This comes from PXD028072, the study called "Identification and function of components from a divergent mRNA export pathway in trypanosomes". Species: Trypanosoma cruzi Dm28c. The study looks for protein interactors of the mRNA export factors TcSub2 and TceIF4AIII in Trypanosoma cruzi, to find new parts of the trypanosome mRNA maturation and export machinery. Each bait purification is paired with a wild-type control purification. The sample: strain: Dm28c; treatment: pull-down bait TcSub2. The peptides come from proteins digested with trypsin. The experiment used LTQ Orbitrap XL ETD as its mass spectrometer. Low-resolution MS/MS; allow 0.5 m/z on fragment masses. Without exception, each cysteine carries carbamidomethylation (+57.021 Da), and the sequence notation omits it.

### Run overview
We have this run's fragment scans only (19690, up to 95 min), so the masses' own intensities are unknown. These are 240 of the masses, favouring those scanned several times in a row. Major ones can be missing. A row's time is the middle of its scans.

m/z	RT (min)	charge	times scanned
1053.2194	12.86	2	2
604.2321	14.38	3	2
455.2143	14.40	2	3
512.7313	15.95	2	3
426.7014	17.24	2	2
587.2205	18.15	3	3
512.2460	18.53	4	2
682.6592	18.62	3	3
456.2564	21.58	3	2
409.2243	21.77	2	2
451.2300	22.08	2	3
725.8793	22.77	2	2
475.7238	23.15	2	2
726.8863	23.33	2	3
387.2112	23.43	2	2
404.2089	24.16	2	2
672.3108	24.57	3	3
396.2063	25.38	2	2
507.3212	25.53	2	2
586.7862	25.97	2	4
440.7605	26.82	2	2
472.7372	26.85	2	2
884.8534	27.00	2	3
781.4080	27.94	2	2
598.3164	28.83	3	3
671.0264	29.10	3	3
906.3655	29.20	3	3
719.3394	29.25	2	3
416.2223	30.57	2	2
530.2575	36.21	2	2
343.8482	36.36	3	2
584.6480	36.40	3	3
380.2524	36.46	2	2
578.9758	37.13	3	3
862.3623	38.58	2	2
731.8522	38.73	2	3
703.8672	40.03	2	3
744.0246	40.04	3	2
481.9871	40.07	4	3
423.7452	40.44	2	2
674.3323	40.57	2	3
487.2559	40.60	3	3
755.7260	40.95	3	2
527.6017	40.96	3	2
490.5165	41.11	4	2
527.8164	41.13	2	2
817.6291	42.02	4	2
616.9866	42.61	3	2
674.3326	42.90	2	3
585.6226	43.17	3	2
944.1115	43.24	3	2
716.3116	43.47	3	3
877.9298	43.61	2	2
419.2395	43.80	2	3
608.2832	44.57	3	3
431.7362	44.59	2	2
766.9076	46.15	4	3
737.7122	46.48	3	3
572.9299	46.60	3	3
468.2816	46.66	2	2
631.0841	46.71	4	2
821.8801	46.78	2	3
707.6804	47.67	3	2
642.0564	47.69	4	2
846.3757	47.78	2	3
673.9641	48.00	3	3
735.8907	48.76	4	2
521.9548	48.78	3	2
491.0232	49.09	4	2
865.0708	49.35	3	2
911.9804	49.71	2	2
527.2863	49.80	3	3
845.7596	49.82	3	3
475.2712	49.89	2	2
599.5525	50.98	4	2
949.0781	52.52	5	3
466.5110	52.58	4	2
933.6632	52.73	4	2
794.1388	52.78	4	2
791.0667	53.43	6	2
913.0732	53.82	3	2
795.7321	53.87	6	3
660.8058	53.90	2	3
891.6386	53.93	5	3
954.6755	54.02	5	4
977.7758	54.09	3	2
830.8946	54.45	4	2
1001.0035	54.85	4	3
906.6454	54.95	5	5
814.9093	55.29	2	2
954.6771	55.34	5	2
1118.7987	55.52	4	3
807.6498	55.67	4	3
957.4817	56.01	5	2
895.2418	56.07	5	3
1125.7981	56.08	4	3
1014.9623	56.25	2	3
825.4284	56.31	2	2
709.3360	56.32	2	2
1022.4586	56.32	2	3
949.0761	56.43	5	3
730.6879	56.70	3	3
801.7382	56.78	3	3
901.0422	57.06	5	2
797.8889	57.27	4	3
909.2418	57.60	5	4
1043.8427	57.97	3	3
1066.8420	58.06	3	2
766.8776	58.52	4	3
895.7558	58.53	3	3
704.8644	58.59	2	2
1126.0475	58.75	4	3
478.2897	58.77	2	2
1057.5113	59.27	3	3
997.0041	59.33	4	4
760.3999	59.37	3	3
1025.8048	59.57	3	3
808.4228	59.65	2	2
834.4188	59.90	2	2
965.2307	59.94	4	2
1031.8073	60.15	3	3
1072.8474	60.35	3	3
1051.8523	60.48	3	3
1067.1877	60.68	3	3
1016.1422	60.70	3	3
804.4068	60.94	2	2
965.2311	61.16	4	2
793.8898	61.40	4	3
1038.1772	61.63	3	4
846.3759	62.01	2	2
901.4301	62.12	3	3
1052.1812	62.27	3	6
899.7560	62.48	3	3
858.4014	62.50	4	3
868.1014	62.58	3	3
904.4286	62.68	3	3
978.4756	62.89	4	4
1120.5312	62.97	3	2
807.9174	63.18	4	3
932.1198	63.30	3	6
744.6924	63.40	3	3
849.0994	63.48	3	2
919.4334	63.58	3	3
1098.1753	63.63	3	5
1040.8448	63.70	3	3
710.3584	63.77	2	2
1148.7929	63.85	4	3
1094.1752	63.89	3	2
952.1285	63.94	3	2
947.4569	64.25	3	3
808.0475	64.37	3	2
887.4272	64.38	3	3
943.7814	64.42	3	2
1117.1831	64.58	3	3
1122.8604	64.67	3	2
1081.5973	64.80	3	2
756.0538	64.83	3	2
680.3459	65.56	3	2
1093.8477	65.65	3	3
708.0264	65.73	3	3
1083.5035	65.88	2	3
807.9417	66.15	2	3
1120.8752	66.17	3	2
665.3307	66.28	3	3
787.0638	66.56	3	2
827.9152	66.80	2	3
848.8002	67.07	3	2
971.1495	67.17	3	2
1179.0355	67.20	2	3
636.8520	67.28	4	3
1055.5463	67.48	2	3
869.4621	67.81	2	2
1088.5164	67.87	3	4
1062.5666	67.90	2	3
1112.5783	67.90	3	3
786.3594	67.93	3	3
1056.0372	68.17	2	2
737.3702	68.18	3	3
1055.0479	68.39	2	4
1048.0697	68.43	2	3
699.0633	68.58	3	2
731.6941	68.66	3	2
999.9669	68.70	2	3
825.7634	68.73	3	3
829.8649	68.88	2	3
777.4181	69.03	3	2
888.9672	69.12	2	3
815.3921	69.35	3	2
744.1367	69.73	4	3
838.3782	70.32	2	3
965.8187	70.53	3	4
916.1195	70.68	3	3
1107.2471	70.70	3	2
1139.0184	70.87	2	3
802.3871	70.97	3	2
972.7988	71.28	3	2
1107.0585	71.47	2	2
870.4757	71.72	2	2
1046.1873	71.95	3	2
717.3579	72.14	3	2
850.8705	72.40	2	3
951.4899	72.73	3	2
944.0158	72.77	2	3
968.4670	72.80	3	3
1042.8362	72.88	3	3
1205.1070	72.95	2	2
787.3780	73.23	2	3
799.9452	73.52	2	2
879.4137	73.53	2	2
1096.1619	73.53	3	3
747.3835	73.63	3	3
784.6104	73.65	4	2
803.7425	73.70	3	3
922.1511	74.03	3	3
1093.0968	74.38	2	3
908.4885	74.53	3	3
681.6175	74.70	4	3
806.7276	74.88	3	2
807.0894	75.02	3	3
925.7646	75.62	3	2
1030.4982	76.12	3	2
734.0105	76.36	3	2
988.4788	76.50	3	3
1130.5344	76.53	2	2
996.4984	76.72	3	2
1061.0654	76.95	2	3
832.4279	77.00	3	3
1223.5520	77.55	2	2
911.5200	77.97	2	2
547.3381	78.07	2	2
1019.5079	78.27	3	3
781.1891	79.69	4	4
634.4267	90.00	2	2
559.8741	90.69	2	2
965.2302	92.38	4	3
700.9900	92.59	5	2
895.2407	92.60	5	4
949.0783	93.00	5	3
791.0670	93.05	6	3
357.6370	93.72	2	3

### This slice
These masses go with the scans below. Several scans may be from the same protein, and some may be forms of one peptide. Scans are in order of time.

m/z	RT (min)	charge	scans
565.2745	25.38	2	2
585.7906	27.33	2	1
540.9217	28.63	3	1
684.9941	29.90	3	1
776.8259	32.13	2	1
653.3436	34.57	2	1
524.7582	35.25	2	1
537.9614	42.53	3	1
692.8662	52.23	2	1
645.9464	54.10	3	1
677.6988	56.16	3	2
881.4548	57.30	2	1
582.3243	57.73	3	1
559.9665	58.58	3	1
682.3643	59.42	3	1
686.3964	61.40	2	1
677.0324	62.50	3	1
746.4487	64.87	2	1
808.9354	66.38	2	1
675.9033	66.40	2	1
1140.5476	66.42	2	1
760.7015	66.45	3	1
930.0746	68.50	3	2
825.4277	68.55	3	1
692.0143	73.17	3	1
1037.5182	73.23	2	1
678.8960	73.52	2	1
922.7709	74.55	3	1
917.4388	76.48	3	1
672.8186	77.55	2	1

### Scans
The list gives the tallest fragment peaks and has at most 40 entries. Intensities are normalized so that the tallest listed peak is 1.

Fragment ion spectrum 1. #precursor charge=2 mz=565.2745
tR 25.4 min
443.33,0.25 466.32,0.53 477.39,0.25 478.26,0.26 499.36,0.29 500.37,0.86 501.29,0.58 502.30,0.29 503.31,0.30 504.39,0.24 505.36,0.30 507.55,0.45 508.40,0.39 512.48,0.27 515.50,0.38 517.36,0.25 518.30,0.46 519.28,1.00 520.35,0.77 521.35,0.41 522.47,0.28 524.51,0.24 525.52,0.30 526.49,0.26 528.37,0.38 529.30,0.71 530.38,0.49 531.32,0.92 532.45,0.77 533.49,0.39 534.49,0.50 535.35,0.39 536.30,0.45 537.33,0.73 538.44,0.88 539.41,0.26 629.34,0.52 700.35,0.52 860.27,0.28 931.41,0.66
Sequences that fit:
* VVACAGENGPR, 0.99
Protein: Proteasome subunit beta (TCDM_14288, V5C017)
Fragment ions: 931.41 y9+ | 466.32 y9++ | 629.34 y6+ | 700.35 y7+ | 860.27 y8+ | 443.33 y4+

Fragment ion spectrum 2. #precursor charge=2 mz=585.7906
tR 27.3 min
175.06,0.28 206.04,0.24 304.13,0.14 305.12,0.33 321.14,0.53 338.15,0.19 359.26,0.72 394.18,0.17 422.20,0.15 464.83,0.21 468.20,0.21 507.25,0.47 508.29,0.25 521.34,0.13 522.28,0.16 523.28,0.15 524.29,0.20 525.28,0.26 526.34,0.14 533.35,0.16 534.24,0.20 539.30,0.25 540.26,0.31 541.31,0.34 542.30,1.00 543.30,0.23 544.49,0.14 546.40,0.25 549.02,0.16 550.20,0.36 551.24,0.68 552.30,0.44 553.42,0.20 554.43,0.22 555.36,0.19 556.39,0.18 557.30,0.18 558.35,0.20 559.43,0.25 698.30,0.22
Sequences that fit: not identified

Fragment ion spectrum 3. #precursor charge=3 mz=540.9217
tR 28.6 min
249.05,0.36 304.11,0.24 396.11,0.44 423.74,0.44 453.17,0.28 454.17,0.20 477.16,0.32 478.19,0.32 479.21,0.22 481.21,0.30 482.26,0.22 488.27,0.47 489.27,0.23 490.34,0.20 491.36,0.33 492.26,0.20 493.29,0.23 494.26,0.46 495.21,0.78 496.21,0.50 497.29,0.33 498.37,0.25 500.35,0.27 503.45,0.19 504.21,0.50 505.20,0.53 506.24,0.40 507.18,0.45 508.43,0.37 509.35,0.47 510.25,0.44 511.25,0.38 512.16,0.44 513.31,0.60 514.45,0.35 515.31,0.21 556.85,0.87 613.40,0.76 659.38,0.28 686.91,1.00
Sequences that fit:
* (-17.03)-QHFLHEERQEER, 0.95
Protein: Uncharacterized protein (C4B63_35g158, A0A2V2V8E4)
Fragment ions: 686.91 y10++ | 556.85 y8++ | 613.40 y9++ | 488.27 y7++ | 509.35 b4+ | 423.74 y6++ | 396.11 b3+ | 249.05 b2+ | 481.21 a4+ | 453.17 b7++ | 659.38 b10++ | 304.11 y2+

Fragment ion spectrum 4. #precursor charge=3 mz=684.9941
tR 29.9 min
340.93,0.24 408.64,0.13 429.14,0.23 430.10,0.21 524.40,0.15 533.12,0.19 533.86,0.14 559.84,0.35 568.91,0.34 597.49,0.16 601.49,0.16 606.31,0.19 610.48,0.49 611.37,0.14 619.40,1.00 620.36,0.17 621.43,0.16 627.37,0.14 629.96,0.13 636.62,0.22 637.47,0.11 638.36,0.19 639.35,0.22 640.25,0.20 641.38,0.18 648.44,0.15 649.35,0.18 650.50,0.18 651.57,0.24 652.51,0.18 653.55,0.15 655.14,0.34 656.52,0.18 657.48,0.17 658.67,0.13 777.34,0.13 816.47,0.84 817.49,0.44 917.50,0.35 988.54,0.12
Sequences that fit:
* HHTDGSAASNSATPLTSSVGR, 0.90
Protein: Uncharacterized protein (C4B63_35g158, A0A2V2V8E4)
Fragment ions: 619.40 b13++ | 816.47 y8+ | 610.48 b13-H2O++ | 817.49 y8+ isotope | 559.84 b12-H2O++ | 917.50 y9+ | 568.91 b12++ | 533.12 b11++ | 606.31 y6+ | 524.40 b11-H2O++ | 777.34 b8+ | 988.54 y10+

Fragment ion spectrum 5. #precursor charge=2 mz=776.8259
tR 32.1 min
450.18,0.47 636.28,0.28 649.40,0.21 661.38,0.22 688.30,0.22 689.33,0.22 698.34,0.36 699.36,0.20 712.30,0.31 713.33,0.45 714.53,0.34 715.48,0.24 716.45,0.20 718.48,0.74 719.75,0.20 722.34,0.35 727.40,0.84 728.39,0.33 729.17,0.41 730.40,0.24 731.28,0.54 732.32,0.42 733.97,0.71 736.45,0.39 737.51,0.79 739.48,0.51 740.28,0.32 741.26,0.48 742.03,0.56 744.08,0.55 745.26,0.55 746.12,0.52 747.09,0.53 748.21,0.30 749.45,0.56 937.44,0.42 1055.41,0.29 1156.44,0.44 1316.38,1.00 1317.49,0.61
Sequences that fit:
* VHCTCQMADFQR, 0.99
Protein: Uncharacterized protein (C4B63_35g158, A0A2V2V8E4)
Fragment ions: 1316.38 y10+ | 727.40 y11++ | 1317.49 y10+ isotope | 450.18 y3+ | 1156.44 y9+ | 1055.41 y8+ | 636.28 y5+

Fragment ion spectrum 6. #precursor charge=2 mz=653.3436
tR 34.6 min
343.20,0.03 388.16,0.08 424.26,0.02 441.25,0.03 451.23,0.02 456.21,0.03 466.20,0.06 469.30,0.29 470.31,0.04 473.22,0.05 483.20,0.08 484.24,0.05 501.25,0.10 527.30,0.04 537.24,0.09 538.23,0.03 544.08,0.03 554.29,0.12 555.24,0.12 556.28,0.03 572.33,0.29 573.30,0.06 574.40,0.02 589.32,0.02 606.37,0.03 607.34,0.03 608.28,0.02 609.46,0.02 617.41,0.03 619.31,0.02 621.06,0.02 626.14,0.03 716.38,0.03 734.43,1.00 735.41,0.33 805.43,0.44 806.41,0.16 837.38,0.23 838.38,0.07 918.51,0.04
Sequences that fit:
* ASNDIAPPAPPQK, 0.99
Protein: Uncharacterized protein (C4B63_35g158, A0A2V2V8E4)
Fragment ions: 734.43 y7+ | 805.43 y8+ | 735.41 y7+ isotope | 469.30 y4+ | 572.33 b6+ | 837.38 b9+ | 806.41 y8+ isotope | 554.29 b6-H2O+ | 501.25 b5+ | 388.16 b4+ | 483.20 b5-H2O+ | 838.38 b9+ isotope | 573.30 b6+ isotope | 473.22 a5+ | 470.31 y4+ isotope | 918.51 y9+ | 716.38 y7-H2O+

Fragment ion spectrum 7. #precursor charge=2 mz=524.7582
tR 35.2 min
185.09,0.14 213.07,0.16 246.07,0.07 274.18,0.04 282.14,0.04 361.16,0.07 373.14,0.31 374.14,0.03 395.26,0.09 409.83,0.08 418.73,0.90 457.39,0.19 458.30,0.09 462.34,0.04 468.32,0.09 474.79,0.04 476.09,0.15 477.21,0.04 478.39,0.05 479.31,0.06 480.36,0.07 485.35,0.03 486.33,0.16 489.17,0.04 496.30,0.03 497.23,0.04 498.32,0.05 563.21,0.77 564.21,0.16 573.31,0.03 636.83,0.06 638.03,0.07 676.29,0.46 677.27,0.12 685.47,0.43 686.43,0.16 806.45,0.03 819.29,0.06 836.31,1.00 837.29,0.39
Sequences that fit:
* IVCISDADR, 0.99
Protein: Uncharacterized protein (C4B63_35g158, A0A2V2V8E4)
Fragment ions: 836.31 y7+ | 418.73 y7++ | 563.21 y5+ | 676.29 y6+ | 837.29 y7+ isotope | 373.14 b3+ | 564.21 y5+ isotope | 213.07 b2+ | 486.33 b4+ | 476.09 y4+ | 185.09 a2+ | 677.27 y6+ isotope | 468.32 y8++ or b4-H2O+ | 409.83 y7-H2O++ | 361.16 y3+ | 819.29 y7-NH3+ | 477.21 y4+ isotope | 282.14 y5++ | 374.14 b3+ isotope | 573.31 b5+

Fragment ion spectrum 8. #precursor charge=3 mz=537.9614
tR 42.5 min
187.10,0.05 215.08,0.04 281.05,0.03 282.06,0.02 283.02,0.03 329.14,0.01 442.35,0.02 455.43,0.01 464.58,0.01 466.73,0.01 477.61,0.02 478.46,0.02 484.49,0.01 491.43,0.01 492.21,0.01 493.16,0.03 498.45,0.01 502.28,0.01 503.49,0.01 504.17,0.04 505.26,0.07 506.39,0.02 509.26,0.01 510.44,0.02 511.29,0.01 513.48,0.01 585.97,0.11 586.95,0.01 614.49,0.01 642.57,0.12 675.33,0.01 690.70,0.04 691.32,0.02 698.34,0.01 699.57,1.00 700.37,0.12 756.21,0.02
Sequences that fit:
* TLNLDTPQDTLRPK, 0.95
Protein: Uncharacterized protein (C4B63_35g158, A0A2V2V8E4)
Fragment ions: 699.57 y12++ | 642.57 y11++ | 585.97 y10++ | 187.10 a2+ | 215.08 b2+ | 477.61 y8++

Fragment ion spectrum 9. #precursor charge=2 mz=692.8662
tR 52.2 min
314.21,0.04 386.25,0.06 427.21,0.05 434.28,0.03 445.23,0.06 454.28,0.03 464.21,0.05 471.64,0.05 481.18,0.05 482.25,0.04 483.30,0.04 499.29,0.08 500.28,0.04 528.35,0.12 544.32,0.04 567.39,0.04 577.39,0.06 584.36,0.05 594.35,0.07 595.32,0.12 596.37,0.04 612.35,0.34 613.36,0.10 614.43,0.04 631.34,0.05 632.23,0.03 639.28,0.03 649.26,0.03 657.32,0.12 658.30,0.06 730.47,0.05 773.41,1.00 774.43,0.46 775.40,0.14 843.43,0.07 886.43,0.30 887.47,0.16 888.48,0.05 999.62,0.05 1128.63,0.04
Sequences that fit:
* GQAEILPLECVR, 0.45
* GQAEIIPLECVR, 0.45
I/L variants: identical fragment masses.
Protein: Uncharacterized protein (C4B63_35g158, A0A2V2V8E4)
Fragment ions for the first candidate: 773.41 y6+ | 774.43 y6+ isotope | 612.35 b6+ | 886.43 y7+ | 887.47 y7+ isotope | 595.32 b6-NH3+ | 613.36 b6+ isotope | 499.29 b5+ | 594.35 b6-H2O+ | 386.25 b4+ | 584.36 a6+ | 481.18 b5-H2O+ | 999.62 y8+ | 1128.63 y9+ | 596.37 b6-NH3+ isotope | 434.28 y3+

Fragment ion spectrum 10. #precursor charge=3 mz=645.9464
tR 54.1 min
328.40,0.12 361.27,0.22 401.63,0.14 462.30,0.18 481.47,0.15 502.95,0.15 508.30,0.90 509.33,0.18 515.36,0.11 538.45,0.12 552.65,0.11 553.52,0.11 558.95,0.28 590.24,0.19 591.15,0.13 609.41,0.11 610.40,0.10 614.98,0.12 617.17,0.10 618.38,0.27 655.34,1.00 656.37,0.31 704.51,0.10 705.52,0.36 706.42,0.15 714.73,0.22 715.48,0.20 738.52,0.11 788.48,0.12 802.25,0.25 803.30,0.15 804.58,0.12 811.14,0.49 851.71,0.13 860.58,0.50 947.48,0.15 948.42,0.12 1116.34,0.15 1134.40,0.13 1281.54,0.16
Sequences that fit:
* DTVDEKDDESFFFEGR, 0.99
Protein: Uncharacterized protein (C4B63_35g158, A0A2V2V8E4)
Fragment ions: 655.34 y5+ | 508.30 y4+ | 860.58 y14++ | 811.14 y13++ | 656.37 y5+ isotope | 361.27 y3+ | 714.73 b12++ | 509.33 y4+ isotope | 1281.54 b11+ | 502.95 y12+++ | 1134.40 b10+ | 788.48 b13++ | 328.40 y5++ | 515.36 b9-H2O++

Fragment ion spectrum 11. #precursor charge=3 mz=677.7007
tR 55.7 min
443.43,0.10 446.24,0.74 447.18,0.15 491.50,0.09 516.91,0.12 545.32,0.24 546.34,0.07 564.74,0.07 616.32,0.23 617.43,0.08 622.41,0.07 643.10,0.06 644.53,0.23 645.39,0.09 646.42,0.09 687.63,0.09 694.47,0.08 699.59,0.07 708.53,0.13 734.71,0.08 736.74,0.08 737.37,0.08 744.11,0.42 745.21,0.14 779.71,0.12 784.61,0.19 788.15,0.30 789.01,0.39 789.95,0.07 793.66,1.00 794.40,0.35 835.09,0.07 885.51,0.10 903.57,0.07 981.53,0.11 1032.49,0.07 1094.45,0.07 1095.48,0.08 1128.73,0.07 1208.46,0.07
Sequences that fit:
* LRELQEIVFGTEAVPSSR, 0.90
Protein: Uncharacterized protein (C4B63_35g158, A0A2V2V8E4)
Fragment ions: 793.66 b14++ | 446.24 y4+ | 744.11 b13++ | 545.32 y5+ | 616.32 y6+ | 784.61 b14-H2O++ | 447.18 y4+ isotope | 708.53 b12++ | 516.91 y10-H2O++ | 981.53 b8+ | 885.51 b16++ | 443.43 y9-H2O++ | 491.50 b8++ | 617.43 y6+ isotope | 699.59 b12-H2O++ | 564.74 b9++ | 622.41 b5-H2O+ | 546.34 y5+ isotope | 1032.49 y10-H2O+ | 903.57 y9+ | 1128.73 b9+

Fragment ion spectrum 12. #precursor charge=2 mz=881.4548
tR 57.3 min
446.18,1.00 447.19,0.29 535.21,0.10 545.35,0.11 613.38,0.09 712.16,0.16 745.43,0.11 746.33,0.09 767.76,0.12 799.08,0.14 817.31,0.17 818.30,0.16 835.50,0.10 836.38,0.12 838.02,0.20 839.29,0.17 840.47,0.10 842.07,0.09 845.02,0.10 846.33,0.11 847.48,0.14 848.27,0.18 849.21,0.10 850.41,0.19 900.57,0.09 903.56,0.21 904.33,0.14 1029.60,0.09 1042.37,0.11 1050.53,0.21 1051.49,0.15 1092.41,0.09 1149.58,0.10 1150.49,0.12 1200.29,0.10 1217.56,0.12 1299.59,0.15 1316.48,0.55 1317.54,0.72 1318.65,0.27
Relative to scan 11, the neutral mass is about 269.19 Da lighter. The peaks in common include that scan's y4+, y5+ and y9+. Moved by the same mass: that scan's b8+ to 712.16 (b6+ here).
Sequences that fit:
* ELQEIVFGTEAVPSSR, 0.99
Protein: Uncharacterized protein (C4B63_35g158, A0A2V2V8E4)
Fragment ions: 446.18 y4+ | 1316.48 b12+ | 447.19 y4+ isotope | 903.56 y9+ | 1050.53 y10+ | 712.16 b6+ | 1299.59 b12-NH3+ | 1051.49 y10+ isotope | 1217.56 b11+ | 545.35 y5+ | 745.43 y7+ | 846.33 y8+ | 1149.58 y11+ | 613.38 b5+

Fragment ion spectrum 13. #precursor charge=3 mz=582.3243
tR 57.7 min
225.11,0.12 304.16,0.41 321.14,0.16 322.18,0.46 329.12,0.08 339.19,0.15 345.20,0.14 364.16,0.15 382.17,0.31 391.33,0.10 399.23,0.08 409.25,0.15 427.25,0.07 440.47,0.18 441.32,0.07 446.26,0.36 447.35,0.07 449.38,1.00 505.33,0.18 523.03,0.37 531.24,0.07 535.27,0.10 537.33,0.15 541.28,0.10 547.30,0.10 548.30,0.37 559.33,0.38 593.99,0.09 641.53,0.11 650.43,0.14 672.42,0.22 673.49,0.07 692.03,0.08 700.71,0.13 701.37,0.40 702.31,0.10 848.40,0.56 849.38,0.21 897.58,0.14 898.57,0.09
Sequences that fit:
* KEQESVFPQLLTGLR, 0.90
Protein: Uncharacterized protein (C4B63_35g158, A0A2V2V8E4)
Fragment ions: 449.38 y8++ | 848.40 b7+ | 701.37 b6+ | 559.33 y5+ | 523.03 y9++ | 446.26 y4+ | 672.42 y6+ | 849.38 b7+ isotope | 440.47 y8-H2O++ | 537.33 b9++ | 345.20 y3+ | 650.43 b11++ | 897.58 y8+ | 641.53 b11-H2O++ | 541.28 y5-H2O+ | 702.31 b6+ isotope | 898.57 y8+ isotope | 593.99 b10++ | 692.03 b12-H2O++ | 447.35 y4+ isotope | 673.49 y6+ isotope

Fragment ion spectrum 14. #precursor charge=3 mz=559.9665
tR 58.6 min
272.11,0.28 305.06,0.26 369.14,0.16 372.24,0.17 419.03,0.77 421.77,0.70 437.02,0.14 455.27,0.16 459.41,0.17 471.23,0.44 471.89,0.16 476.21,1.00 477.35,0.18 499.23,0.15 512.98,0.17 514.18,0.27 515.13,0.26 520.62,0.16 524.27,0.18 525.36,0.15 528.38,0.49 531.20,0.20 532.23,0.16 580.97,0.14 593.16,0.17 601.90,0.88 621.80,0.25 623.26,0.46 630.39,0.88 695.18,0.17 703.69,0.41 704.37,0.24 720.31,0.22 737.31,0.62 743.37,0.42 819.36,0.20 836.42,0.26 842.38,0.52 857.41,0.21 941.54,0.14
Sequences that fit:
* NRPVEFVVNFGFPR, 0.99
Protein: Uncharacterized protein (C4B63_35g158, A0A2V2V8E4)
Fragment ions: 476.21 y4+ | 601.90 b10++ | 630.39 b11++ | 419.03 y7++ or y3+ | 421.77 b7++ | 737.31 y6+ | 842.38 b7+ | 528.38 b9++ | 623.26 y5+ | 471.23 b8++ | 743.37 b6+ | 703.69 b12++ | 272.11 y2+ | 836.42 y7+ | 621.80 b11-NH3++ or b11-H2O++ | 720.31 y6-NH3+ | 819.36 y7-NH3+ | 477.35 y4+ isotope | 372.24 b6++ | 369.14 y6++ | 941.54 b8+

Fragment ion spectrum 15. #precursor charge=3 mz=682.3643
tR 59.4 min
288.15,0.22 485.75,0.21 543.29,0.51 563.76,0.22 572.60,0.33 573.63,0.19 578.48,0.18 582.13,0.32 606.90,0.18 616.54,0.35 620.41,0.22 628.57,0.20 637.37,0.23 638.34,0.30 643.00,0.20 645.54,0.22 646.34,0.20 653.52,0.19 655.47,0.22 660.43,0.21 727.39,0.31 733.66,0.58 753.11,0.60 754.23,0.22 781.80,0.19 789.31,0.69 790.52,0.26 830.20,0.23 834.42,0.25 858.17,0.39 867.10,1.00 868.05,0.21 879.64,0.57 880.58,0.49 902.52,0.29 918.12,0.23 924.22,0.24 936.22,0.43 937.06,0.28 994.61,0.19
Sequences that fit:
* ALM(+15.99)APGKEESLLECLVIR, 0.90
Protein: Uncharacterized protein (C4B63_35g158, A0A2V2V8E4)
Fragment ions: 789.31 y6+ | 879.64 b16++ | 936.22 b17++ | 616.54 y10++ | 572.60 b11++ | 902.52 y7+ | 830.20 b15++ | 288.15 y2+ | 660.43 y5+

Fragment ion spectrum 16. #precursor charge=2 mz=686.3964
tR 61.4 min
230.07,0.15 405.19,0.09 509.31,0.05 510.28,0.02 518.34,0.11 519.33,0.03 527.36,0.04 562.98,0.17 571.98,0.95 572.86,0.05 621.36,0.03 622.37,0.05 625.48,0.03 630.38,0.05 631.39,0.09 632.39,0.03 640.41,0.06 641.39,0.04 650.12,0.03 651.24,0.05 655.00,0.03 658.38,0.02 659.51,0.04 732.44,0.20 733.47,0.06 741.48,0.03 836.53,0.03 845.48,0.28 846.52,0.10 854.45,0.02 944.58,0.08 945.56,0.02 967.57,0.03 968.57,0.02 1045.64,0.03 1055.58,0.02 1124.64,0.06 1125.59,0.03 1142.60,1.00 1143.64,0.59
Sequences that fit:
* TQPTVLTLLTER, 0.99
Protein: Uncharacterized protein (C4B63_35g158, A0A2V2V8E4)
Fragment ions: 1142.60 y10+ | 571.98 y10++ | 1143.64 y10+ isotope | 845.48 y7+ | 732.44 y6+ | 562.98 y10-H2O++ | 230.07 b2+ | 518.34 y4+ | 846.52 y7+ isotope | 631.39 y5+ | 405.19 y3+ | 944.58 y8+ | 640.41 b6+ | 1124.64 y10-H2O+ | 733.47 y6+ isotope | 622.37 b6-H2O+ | 509.31 b5-H2O+ | 527.36 b5+ | 967.57 b9+ | 1045.64 y9+ | 836.53 b8-H2O+ | 741.48 b7+ | 632.39 y5+ isotope | 519.33 y4+ isotope | 854.45 b8+ | 945.56 y8+ isotope | 968.57 b9+ isotope

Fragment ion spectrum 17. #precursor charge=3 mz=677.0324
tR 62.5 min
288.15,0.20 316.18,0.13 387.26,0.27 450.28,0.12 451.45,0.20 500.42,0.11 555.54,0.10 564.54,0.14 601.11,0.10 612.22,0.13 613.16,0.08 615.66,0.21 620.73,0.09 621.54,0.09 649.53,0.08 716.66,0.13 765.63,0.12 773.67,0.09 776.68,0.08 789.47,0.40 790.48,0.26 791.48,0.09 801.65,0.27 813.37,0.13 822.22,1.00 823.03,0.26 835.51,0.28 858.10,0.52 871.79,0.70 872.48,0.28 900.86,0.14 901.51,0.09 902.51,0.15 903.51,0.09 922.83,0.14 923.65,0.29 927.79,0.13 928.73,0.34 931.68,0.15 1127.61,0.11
Relative to scan 15, this peptide measures about 16.00 Da lighter. Shared peaks include that scan's y6+ and y7+. Moved by the same mass, divided by the ion's charge: scan 15's b11++ to 564.54, b16++ to 871.79.
Sequences that fit:
* ALMAPGKEESLLECLVIR, 0.99
Protein: Uncharacterized protein (C4B63_35g158, A0A2V2V8E4)
Fragment ions: 822.22 y14++ or b15++ | 871.79 b16++ | 789.47 y6+ | 387.26 y3+ or b4+ | 790.48 y6+ isotope | 288.15 y2+ or a3+ | 902.51 y7+ | 564.54 b11++ | 316.18 b3+ | 765.63 b14++ | 500.42 y4+ | 1127.61 b11+ | 555.54 b11-H2O++ | 903.51 y7+ isotope | 773.67 y13++ | 620.73 b12++

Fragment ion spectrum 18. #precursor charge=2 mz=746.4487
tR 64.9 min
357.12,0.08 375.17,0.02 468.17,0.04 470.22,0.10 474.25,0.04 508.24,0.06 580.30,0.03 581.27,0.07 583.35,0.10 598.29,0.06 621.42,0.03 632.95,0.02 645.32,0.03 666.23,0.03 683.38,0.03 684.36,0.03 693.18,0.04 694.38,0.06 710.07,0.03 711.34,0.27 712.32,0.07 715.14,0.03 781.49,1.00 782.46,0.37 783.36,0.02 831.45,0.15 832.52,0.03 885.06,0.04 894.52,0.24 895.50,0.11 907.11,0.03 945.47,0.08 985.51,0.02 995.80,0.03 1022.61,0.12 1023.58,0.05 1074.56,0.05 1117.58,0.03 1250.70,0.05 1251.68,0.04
Sequences that fit:
* LQDLQLPPLVLSR, 0.99
Protein: Uncharacterized protein (C4B63_35g158, A0A2V2V8E4)
Fragment ions: 781.49 y7+ | 782.46 y7+ isotope | 711.34 b6+ | 894.52 y8+ | 1022.61 y9+ | 895.50 y8+ isotope | 470.22 b4+ | 357.12 b3+ | 581.27 b5-NH3+ | 712.32 b6+ isotope | 598.29 b5+ | 694.38 b6-NH3+ | 1023.58 y9+ isotope | 1250.70 y11+ | 474.25 y4+ | 1251.68 y11+ isotope | 684.36 y6+ | 1117.58 b10+ | 580.30 b5-H2O+ | 683.38 a6+ | 375.17 y3+

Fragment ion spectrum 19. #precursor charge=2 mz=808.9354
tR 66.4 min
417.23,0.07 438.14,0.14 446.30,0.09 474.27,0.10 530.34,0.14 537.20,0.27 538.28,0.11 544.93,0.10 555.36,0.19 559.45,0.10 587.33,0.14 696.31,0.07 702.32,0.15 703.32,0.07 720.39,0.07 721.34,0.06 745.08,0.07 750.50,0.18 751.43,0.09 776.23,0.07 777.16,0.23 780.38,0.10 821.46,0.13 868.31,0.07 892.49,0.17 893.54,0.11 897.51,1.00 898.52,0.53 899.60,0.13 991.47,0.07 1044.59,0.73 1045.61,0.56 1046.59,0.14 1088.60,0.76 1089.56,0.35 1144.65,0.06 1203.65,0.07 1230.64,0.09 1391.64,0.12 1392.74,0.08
Compared with scan 13, this peptide measures about 128.09 Da lighter. The peaks in common include scan 13's y4+, y5+ and y8+. Moved by the same mass: scan 13's b7+ to 720.39 (b6+ here).
Sequences that fit:
* EQESVFPQLLTGLR, 0.90
Protein: Uncharacterized protein (C4B63_35g158, A0A2V2V8E4)
Fragment ions: 897.51 y8+ | 1044.59 y9+ | 1045.61 y9+ isotope | 898.52 y8+ isotope | 555.36 b5-H2O+ | 702.32 b6-H2O+ | 474.27 b4+ | 559.45 y5+ | 446.30 y4+ | 1230.64 y11+ | 720.39 b6+

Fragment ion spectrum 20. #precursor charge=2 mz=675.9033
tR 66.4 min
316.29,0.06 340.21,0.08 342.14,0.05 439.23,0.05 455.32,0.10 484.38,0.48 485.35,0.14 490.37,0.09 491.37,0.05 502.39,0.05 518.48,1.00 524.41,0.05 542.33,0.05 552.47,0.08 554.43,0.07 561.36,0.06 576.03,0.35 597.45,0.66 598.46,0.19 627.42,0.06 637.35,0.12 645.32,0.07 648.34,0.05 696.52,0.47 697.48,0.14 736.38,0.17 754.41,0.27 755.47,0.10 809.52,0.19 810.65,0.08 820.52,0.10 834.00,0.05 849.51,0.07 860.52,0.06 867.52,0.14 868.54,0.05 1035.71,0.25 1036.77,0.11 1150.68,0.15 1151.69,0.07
Sequences that fit:
* SIDPELVLPLVR, 0.99
Protein: DNA topoisomerase (TCDM_07092, V5AV88)
Fragment ions: 518.48 y9++ | 597.45 y5+ | 484.38 y4+ | 696.52 y6+ | 576.03 y10++ | 754.41 b7+ | 1035.71 y9+ | 809.52 y7+ | 598.46 y5+ isotope | 736.38 b7-H2O+ | 1150.68 y10+ | 697.48 y6+ isotope | 867.52 b8+ | 485.35 y4+ isotope | 637.35 b6-H2O+ | 1036.77 y9+ isotope | 755.47 b7+ isotope | 810.65 y7+ isotope | 849.51 b8-H2O+ | 1151.69 y10+ isotope | 316.29 b3+ | 627.42 a6+ | 868.54 b8+ isotope | 542.33 b5+ | 524.41 b5-H2O+

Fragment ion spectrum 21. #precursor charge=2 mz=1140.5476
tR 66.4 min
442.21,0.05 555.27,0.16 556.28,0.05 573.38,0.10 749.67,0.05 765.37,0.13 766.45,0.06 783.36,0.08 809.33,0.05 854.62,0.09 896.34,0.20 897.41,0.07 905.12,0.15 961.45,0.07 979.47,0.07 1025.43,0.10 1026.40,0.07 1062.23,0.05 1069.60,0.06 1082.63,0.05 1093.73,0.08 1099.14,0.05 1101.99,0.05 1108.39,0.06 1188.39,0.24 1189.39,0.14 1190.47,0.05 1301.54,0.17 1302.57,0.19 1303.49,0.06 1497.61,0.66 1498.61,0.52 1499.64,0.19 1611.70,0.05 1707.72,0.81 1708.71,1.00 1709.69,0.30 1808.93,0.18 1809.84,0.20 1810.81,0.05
Sequences that fit:
* GTAELTPLPVLYESSCDWGGK, 0.99
Protein: Uncharacterized protein (C4B63_35g158, A0A2V2V8E4)
Fragment ions: 1708.71 y15+ isotope | 1707.72 y15+ | 1497.61 y13+ | 1498.61 y13+ isotope | 1188.39 y10+ | 1809.84 y16+ isotope | 896.34 y8+ | 1808.93 y16+ | 1301.54 y11+ | 555.27 b6-H2O+ | 905.12 y16++ | 1189.39 y10+ isotope | 765.37 b8-H2O+ | 1025.43 y9+ | 573.38 b6+ | 854.62 y15++ | 783.36 b8+ | 1026.40 y9+ isotope | 979.47 b10+ | 897.41 y8+ isotope | 766.45 b8-H2O+ isotope | 809.33 y7+ | 556.28 b6-H2O+ isotope

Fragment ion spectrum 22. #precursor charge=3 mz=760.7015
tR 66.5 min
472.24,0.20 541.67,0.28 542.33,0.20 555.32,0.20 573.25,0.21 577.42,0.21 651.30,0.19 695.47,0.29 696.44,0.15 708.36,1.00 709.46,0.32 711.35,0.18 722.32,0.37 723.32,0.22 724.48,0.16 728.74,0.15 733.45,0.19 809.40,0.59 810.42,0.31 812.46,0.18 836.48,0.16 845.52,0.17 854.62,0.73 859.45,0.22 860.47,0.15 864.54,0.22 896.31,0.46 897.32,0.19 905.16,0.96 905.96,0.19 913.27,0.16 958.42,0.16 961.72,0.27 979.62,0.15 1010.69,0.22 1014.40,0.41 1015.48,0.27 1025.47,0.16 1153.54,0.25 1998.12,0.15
The same neutral mass as scan 21, at another charge and at about the same time. Shared peaks include scan 21's b6+, b10+, y7+, y8+, y9+, y15++ and y16++.
Sequences that fit:
* GTAELTPLPVLYESSCDWGGK, 0.90
Protein: Uncharacterized protein (C4B63_35g158, A0A2V2V8E4)
Fragment ions: 905.16 y16++ | 854.62 y15++ | 809.40 y7+ | 896.31 y8+ | 722.32 y6+ | 810.42 y7+ isotope | 961.72 y17++ | 723.32 y6+ isotope | 1010.69 b18++ | 573.25 b6+ | 555.32 b6-H2O+ | 472.24 b5+ | 651.30 y11++ | 897.32 y8+ isotope | 845.52 y15-H2O++ | 1025.47 y9+ | 979.62 b10+

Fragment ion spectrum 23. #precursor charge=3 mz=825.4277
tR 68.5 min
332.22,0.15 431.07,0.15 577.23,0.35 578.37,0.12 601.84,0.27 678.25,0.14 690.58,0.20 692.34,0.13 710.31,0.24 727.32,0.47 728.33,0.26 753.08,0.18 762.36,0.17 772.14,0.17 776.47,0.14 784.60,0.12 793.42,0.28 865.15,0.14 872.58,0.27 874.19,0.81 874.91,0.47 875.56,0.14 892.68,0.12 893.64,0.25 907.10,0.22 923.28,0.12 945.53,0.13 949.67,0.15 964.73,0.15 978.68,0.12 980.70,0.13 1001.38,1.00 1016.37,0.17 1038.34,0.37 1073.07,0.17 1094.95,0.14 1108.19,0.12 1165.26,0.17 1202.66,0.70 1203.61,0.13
Sequences that fit:
* LQAGQTQPPGYLTEADLIGLMEK with an M+1 precursor, 0.60
Protein: DNA topoisomerase (TCDM_07092, V5AV88), if the peptide is right
Fragment ions: 874.19 y16++ | 727.32 b7+ | 577.23 y5+ | 728.33 b7+ isotope | 710.31 b7-NH3+ | 690.58 y6+ | 678.25 b13++ | 578.37 y5+ isotope | 892.68 b17++

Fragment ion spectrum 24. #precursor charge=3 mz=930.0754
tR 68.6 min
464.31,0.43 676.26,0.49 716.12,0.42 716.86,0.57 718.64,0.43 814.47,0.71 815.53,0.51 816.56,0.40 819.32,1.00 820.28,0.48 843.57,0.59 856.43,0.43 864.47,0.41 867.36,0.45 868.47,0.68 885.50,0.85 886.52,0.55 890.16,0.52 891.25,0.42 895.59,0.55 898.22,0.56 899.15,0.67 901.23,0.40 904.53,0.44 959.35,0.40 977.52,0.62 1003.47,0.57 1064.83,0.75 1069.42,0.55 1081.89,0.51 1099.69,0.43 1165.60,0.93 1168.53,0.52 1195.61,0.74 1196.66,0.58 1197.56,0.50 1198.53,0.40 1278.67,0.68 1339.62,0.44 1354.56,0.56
Sequences that fit: none found

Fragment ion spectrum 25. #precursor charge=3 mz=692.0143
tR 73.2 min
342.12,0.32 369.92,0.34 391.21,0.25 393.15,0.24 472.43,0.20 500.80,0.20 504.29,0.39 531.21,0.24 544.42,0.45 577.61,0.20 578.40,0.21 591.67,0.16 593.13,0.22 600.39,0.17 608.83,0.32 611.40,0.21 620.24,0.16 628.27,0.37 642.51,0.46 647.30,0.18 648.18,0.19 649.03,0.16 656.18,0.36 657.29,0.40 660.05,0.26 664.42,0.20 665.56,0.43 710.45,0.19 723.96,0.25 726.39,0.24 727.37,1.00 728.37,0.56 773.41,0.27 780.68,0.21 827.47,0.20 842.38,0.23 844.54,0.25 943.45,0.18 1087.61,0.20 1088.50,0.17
Sequences that fit:
* SLWQLVMESGPNDIISER, 0.99
Protein: Uncharacterized protein (C4B63_35g158, A0A2V2V8E4)
Fragment ions: 727.37 b6+ | 728.37 b6+ isotope | 544.42 y10++ | 504.29 y4+ | 628.27 b5+ | 608.83 y11++ | 844.54 y15++ | 391.21 y3+ | 723.96 y13++ | 842.38 b15++ | 780.68 y14++ | 611.40 b5-NH3+ | 1087.61 y10+ | 472.43 y8++ | 500.80 y9++ | 710.45 b6-NH3+ | 943.45 y8+ | 1088.50 y10+ isotope

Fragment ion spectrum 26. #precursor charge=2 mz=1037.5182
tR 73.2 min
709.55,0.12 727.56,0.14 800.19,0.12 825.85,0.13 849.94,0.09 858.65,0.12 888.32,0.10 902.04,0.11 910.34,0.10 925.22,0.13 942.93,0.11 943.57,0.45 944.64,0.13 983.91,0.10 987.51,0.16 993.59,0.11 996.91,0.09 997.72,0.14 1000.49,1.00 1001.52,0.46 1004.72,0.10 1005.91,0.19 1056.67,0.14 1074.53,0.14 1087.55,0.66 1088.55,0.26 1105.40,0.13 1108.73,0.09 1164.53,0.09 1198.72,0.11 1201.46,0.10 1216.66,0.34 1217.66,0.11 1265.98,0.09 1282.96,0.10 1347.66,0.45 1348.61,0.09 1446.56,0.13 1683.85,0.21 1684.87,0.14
Same neutral mass as scan 25, in a different charge state and at about the same time. Shared peaks include that scan's b6+, y8+ and y10+.
Sequences that fit:
* SLWQLVMESGPNDIISER, 0.90
Protein: Uncharacterized protein (C4B63_35g158, A0A2V2V8E4)
Fragment ions: 1000.49 y9+ | 1087.55 y10+ | 1001.52 y9+ isotope | 1347.66 y12+ | 943.57 y8+ | 1216.66 y11+ | 1088.55 y10+ isotope | 1683.85 b15+ | 987.51 b8+ | 727.56 b6+ | 1074.53 b9+ | 1684.87 b15+ isotope | 1446.56 y13+ | 944.64 y8+ isotope | 709.55 b6-H2O+ | 1217.66 y11+ isotope | 1348.61 y12+ isotope

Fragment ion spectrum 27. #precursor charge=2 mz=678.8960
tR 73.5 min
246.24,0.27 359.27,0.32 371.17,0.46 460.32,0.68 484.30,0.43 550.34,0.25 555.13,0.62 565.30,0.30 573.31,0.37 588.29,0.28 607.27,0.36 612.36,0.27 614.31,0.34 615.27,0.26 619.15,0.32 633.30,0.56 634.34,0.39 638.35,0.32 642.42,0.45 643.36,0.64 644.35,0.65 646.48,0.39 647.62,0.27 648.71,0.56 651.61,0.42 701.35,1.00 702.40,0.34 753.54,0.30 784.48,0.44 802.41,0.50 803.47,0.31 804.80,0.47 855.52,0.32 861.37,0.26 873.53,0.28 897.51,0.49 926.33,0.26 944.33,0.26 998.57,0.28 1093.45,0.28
Sequences that fit:
* (+27.99)-TAGLLATGALTLAR, 0.85
Protein: Uncharacterized protein (C4B63_35g158, A0A2V2V8E4)
Fragment ions: 701.35 y7+ | 460.32 y4+ | 644.35 y6+ | 802.41 y8+ | 897.51 b10+ | 371.17 b4+ | 784.48 b9+ | 484.30 b5+ | 573.31 y5+ | 614.31 y13++ | 702.40 y7+ isotope | 638.35 b7-H2O+ | 359.27 y3+ | 803.47 y8+ isotope | 998.57 b11+ | 873.53 y9+ | 1093.45 b12-H2O+ | 246.24 y2+ | 550.34 y11++

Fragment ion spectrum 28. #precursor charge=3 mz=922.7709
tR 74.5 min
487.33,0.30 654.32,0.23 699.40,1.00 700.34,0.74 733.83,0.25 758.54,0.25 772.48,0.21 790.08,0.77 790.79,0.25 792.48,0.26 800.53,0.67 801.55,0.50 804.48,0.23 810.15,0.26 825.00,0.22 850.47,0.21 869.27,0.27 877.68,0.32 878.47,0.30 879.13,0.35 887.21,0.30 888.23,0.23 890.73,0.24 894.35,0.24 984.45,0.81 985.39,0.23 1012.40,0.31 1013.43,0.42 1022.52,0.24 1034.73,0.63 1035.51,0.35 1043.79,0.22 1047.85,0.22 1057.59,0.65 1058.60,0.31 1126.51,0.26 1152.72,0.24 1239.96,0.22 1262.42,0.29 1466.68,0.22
Sequences that fit:
* M(+15.99)YDEVDGWLQETLLQETPDVVNR, 0.90
Protein: Uncharacterized protein (C4B63_35g158, A0A2V2V8E4)
Fragment ions: 699.40 y6+ | 790.08 b13-H2O++ | 800.53 y7+ | 1057.59 y9+ | 1034.73 b17++ | 1012.40 b8+ | 1058.60 y9+ isotope | 487.33 y4+ | 1152.72 y10-H2O+ | 654.32 b5+ | 1239.96 b21++

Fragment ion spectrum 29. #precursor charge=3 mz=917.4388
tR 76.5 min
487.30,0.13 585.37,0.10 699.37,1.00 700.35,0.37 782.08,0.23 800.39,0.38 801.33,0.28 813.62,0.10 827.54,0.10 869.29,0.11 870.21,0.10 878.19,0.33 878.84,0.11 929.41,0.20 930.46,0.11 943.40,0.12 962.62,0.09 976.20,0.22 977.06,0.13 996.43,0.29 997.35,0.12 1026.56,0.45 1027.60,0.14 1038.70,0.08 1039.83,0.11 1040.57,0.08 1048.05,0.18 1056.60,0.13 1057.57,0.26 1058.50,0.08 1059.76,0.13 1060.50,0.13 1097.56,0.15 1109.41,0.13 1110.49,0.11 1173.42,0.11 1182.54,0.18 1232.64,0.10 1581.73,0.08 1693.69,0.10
Relative to scan 28, the neutral mass is about 16.00 Da lighter. The peaks in common include that scan's y4+, y6+, y7+ and y9+. Shifted by that mass, divided by the ion's charge: that scan's b8+ to 996.43, b17++ to 1026.56.
Sequences that fit:
* MYDEVDGWLQETLLQETPDVVNR, 0.90
Protein: Uncharacterized protein (C4B63_35g158, A0A2V2V8E4)
Fragment ions: 699.37 y6+ | 1026.56 b17++ | 800.39 y7+ | 700.35 y6+ isotope | 878.19 y15++ | 996.43 b8+ | 1057.57 y9+ | 782.08 b13-H2O++ | 976.20 b16++ | 929.41 y8+ | 1048.05 y18-H2O++ | 1182.54 b20++ | 1097.56 y19-H2O++ | 487.30 y4+ | 1109.41 b9+ | 997.35 b8+ isotope | 930.46 y8+ isotope | 1110.49 b9+ isotope | 585.37 y5-NH3+ | 1693.69 b14+ | 1058.50 y9+ isotope | 1040.57 y9-NH3+

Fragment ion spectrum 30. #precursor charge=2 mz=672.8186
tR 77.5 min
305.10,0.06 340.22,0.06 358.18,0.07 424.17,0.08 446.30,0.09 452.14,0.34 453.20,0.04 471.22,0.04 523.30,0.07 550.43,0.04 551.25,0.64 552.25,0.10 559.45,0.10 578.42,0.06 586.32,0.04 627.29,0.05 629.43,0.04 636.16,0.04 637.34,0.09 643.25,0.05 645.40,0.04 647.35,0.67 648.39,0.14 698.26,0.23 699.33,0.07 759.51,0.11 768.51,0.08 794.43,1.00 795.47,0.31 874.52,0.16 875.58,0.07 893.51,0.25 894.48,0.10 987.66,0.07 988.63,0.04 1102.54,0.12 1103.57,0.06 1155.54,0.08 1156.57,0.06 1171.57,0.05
Sequences that fit:
* (+42.01)-M(+15.99)DFVFPEFVR, 0.99
Protein: Uncharacterized protein (C4B63_35g158, A0A2V2V8E4)
Fragment ions: 794.43 y6+ | 647.35 y5+ | 551.25 b4+ | 452.14 b3+ | 795.47 y6+ isotope | 893.51 y7+ | 698.26 b5+ | 648.39 y5+ isotope | 552.25 b4+ isotope | 894.48 y7+ isotope | 424.17 a3+ | 1155.54 y9+ | 699.33 b5+ isotope | 523.30 a4+ | 578.42 y9++ | 1156.57 y9+ isotope | 305.10 b2+ | 629.43 y5-H2O+ | 453.20 b3+ isotope | 550.43 y4+

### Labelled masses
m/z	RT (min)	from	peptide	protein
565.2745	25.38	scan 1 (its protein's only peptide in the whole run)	VVACAGENGPR	Proteasome subunit beta (V5C017) (rests on one peptide)
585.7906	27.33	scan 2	no label	-
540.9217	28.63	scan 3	(-17.03)-QHFLHEERQEER	Uncharacterized protein (A0A2V2V8E4)
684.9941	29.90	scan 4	HHTDGSAASNSATPLTSSVGR	Uncharacterized protein (A0A2V2V8E4)
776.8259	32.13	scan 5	VHCTCQMADFQR	Uncharacterized protein (A0A2V2V8E4)
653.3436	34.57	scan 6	ASNDIAPPAPPQK	Uncharacterized protein (A0A2V2V8E4)
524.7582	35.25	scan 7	IVCISDADR	Uncharacterized protein (A0A2V2V8E4)
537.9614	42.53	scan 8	TLNLDTPQDTLRPK	Uncharacterized protein (A0A2V2V8E4)
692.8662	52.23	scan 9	GQAEILPLECVR (I or L uncertain)	Uncharacterized protein (A0A2V2V8E4)
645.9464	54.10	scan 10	DTVDEKDDESFFFEGR	Uncharacterized protein (A0A2V2V8E4)
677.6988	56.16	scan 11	LRELQEIVFGTEAVPSSR	Uncharacterized protein (A0A2V2V8E4)
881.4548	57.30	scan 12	ELQEIVFGTEAVPSSR	Uncharacterized protein (A0A2V2V8E4)
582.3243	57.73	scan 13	KEQESVFPQLLTGLR	Uncharacterized protein (A0A2V2V8E4)
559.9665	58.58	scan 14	NRPVEFVVNFGFPR	Uncharacterized protein (A0A2V2V8E4)
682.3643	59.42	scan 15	ALM(+15.99)APGKEESLLECLVIR	Uncharacterized protein (A0A2V2V8E4)
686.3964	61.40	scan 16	TQPTVLTLLTER	Uncharacterized protein (A0A2V2V8E4)
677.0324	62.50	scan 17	ALMAPGKEESLLECLVIR	Uncharacterized protein (A0A2V2V8E4)
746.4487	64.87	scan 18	LQDLQLPPLVLSR	Uncharacterized protein (A0A2V2V8E4)
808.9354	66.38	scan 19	EQESVFPQLLTGLR	Uncharacterized protein (A0A2V2V8E4)
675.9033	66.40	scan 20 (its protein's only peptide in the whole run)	SIDPELVLPLVR	DNA topoisomerase (V5AV88) (rests on one peptide)
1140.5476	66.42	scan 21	GTAELTPLPVLYESSCDWGGK	Uncharacterized protein (A0A2V2V8E4)
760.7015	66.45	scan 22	GTAELTPLPVLYESSCDWGGK	Uncharacterized protein (A0A2V2V8E4)
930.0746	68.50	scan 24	no label	-
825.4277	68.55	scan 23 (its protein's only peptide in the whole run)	LQAGQTQPPGYLTEADLIGLMEK with an M+1 precursor (uncertain)	DNA topoisomerase (V5AV88), if the peptide is right (rests on one peptide)
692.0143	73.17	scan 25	SLWQLVMESGPNDIISER	Uncharacterized protein (A0A2V2V8E4)
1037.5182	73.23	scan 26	SLWQLVMESGPNDIISER	Uncharacterized protein (A0A2V2V8E4)
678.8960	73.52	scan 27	(+27.99)-TAGLLATGALTLAR	Uncharacterized protein (A0A2V2V8E4)
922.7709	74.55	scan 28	M(+15.99)YDEVDGWLQETLLQETPDVVNR	Uncharacterized protein (A0A2V2V8E4)
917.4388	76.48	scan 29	MYDEVDGWLQETLLQETPDVVNR	Uncharacterized protein (A0A2V2V8E4)
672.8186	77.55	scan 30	(+42.01)-M(+15.99)DFVFPEFVR	Uncharacterized protein (A0A2V2V8E4)

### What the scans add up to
- Scans 3, 4, 5, 6, 7, 8, 9, 10, 11, 12, 13, 14, 15, 16, 17, 18, 19, 21, 22, 25, 26, 27, 28, 29 and 30: 21 peptides of Uncharacterized protein (C4B63_35g158, A0A2V2V8E4). These scans cover residues 1-41, 136-148, 161-192, 254-267, 350-370, 407-418, 602-622, 657-679, 749-769, 778-792, 798-809, 833-864, 876-891 and 898-909 of its 929 residues.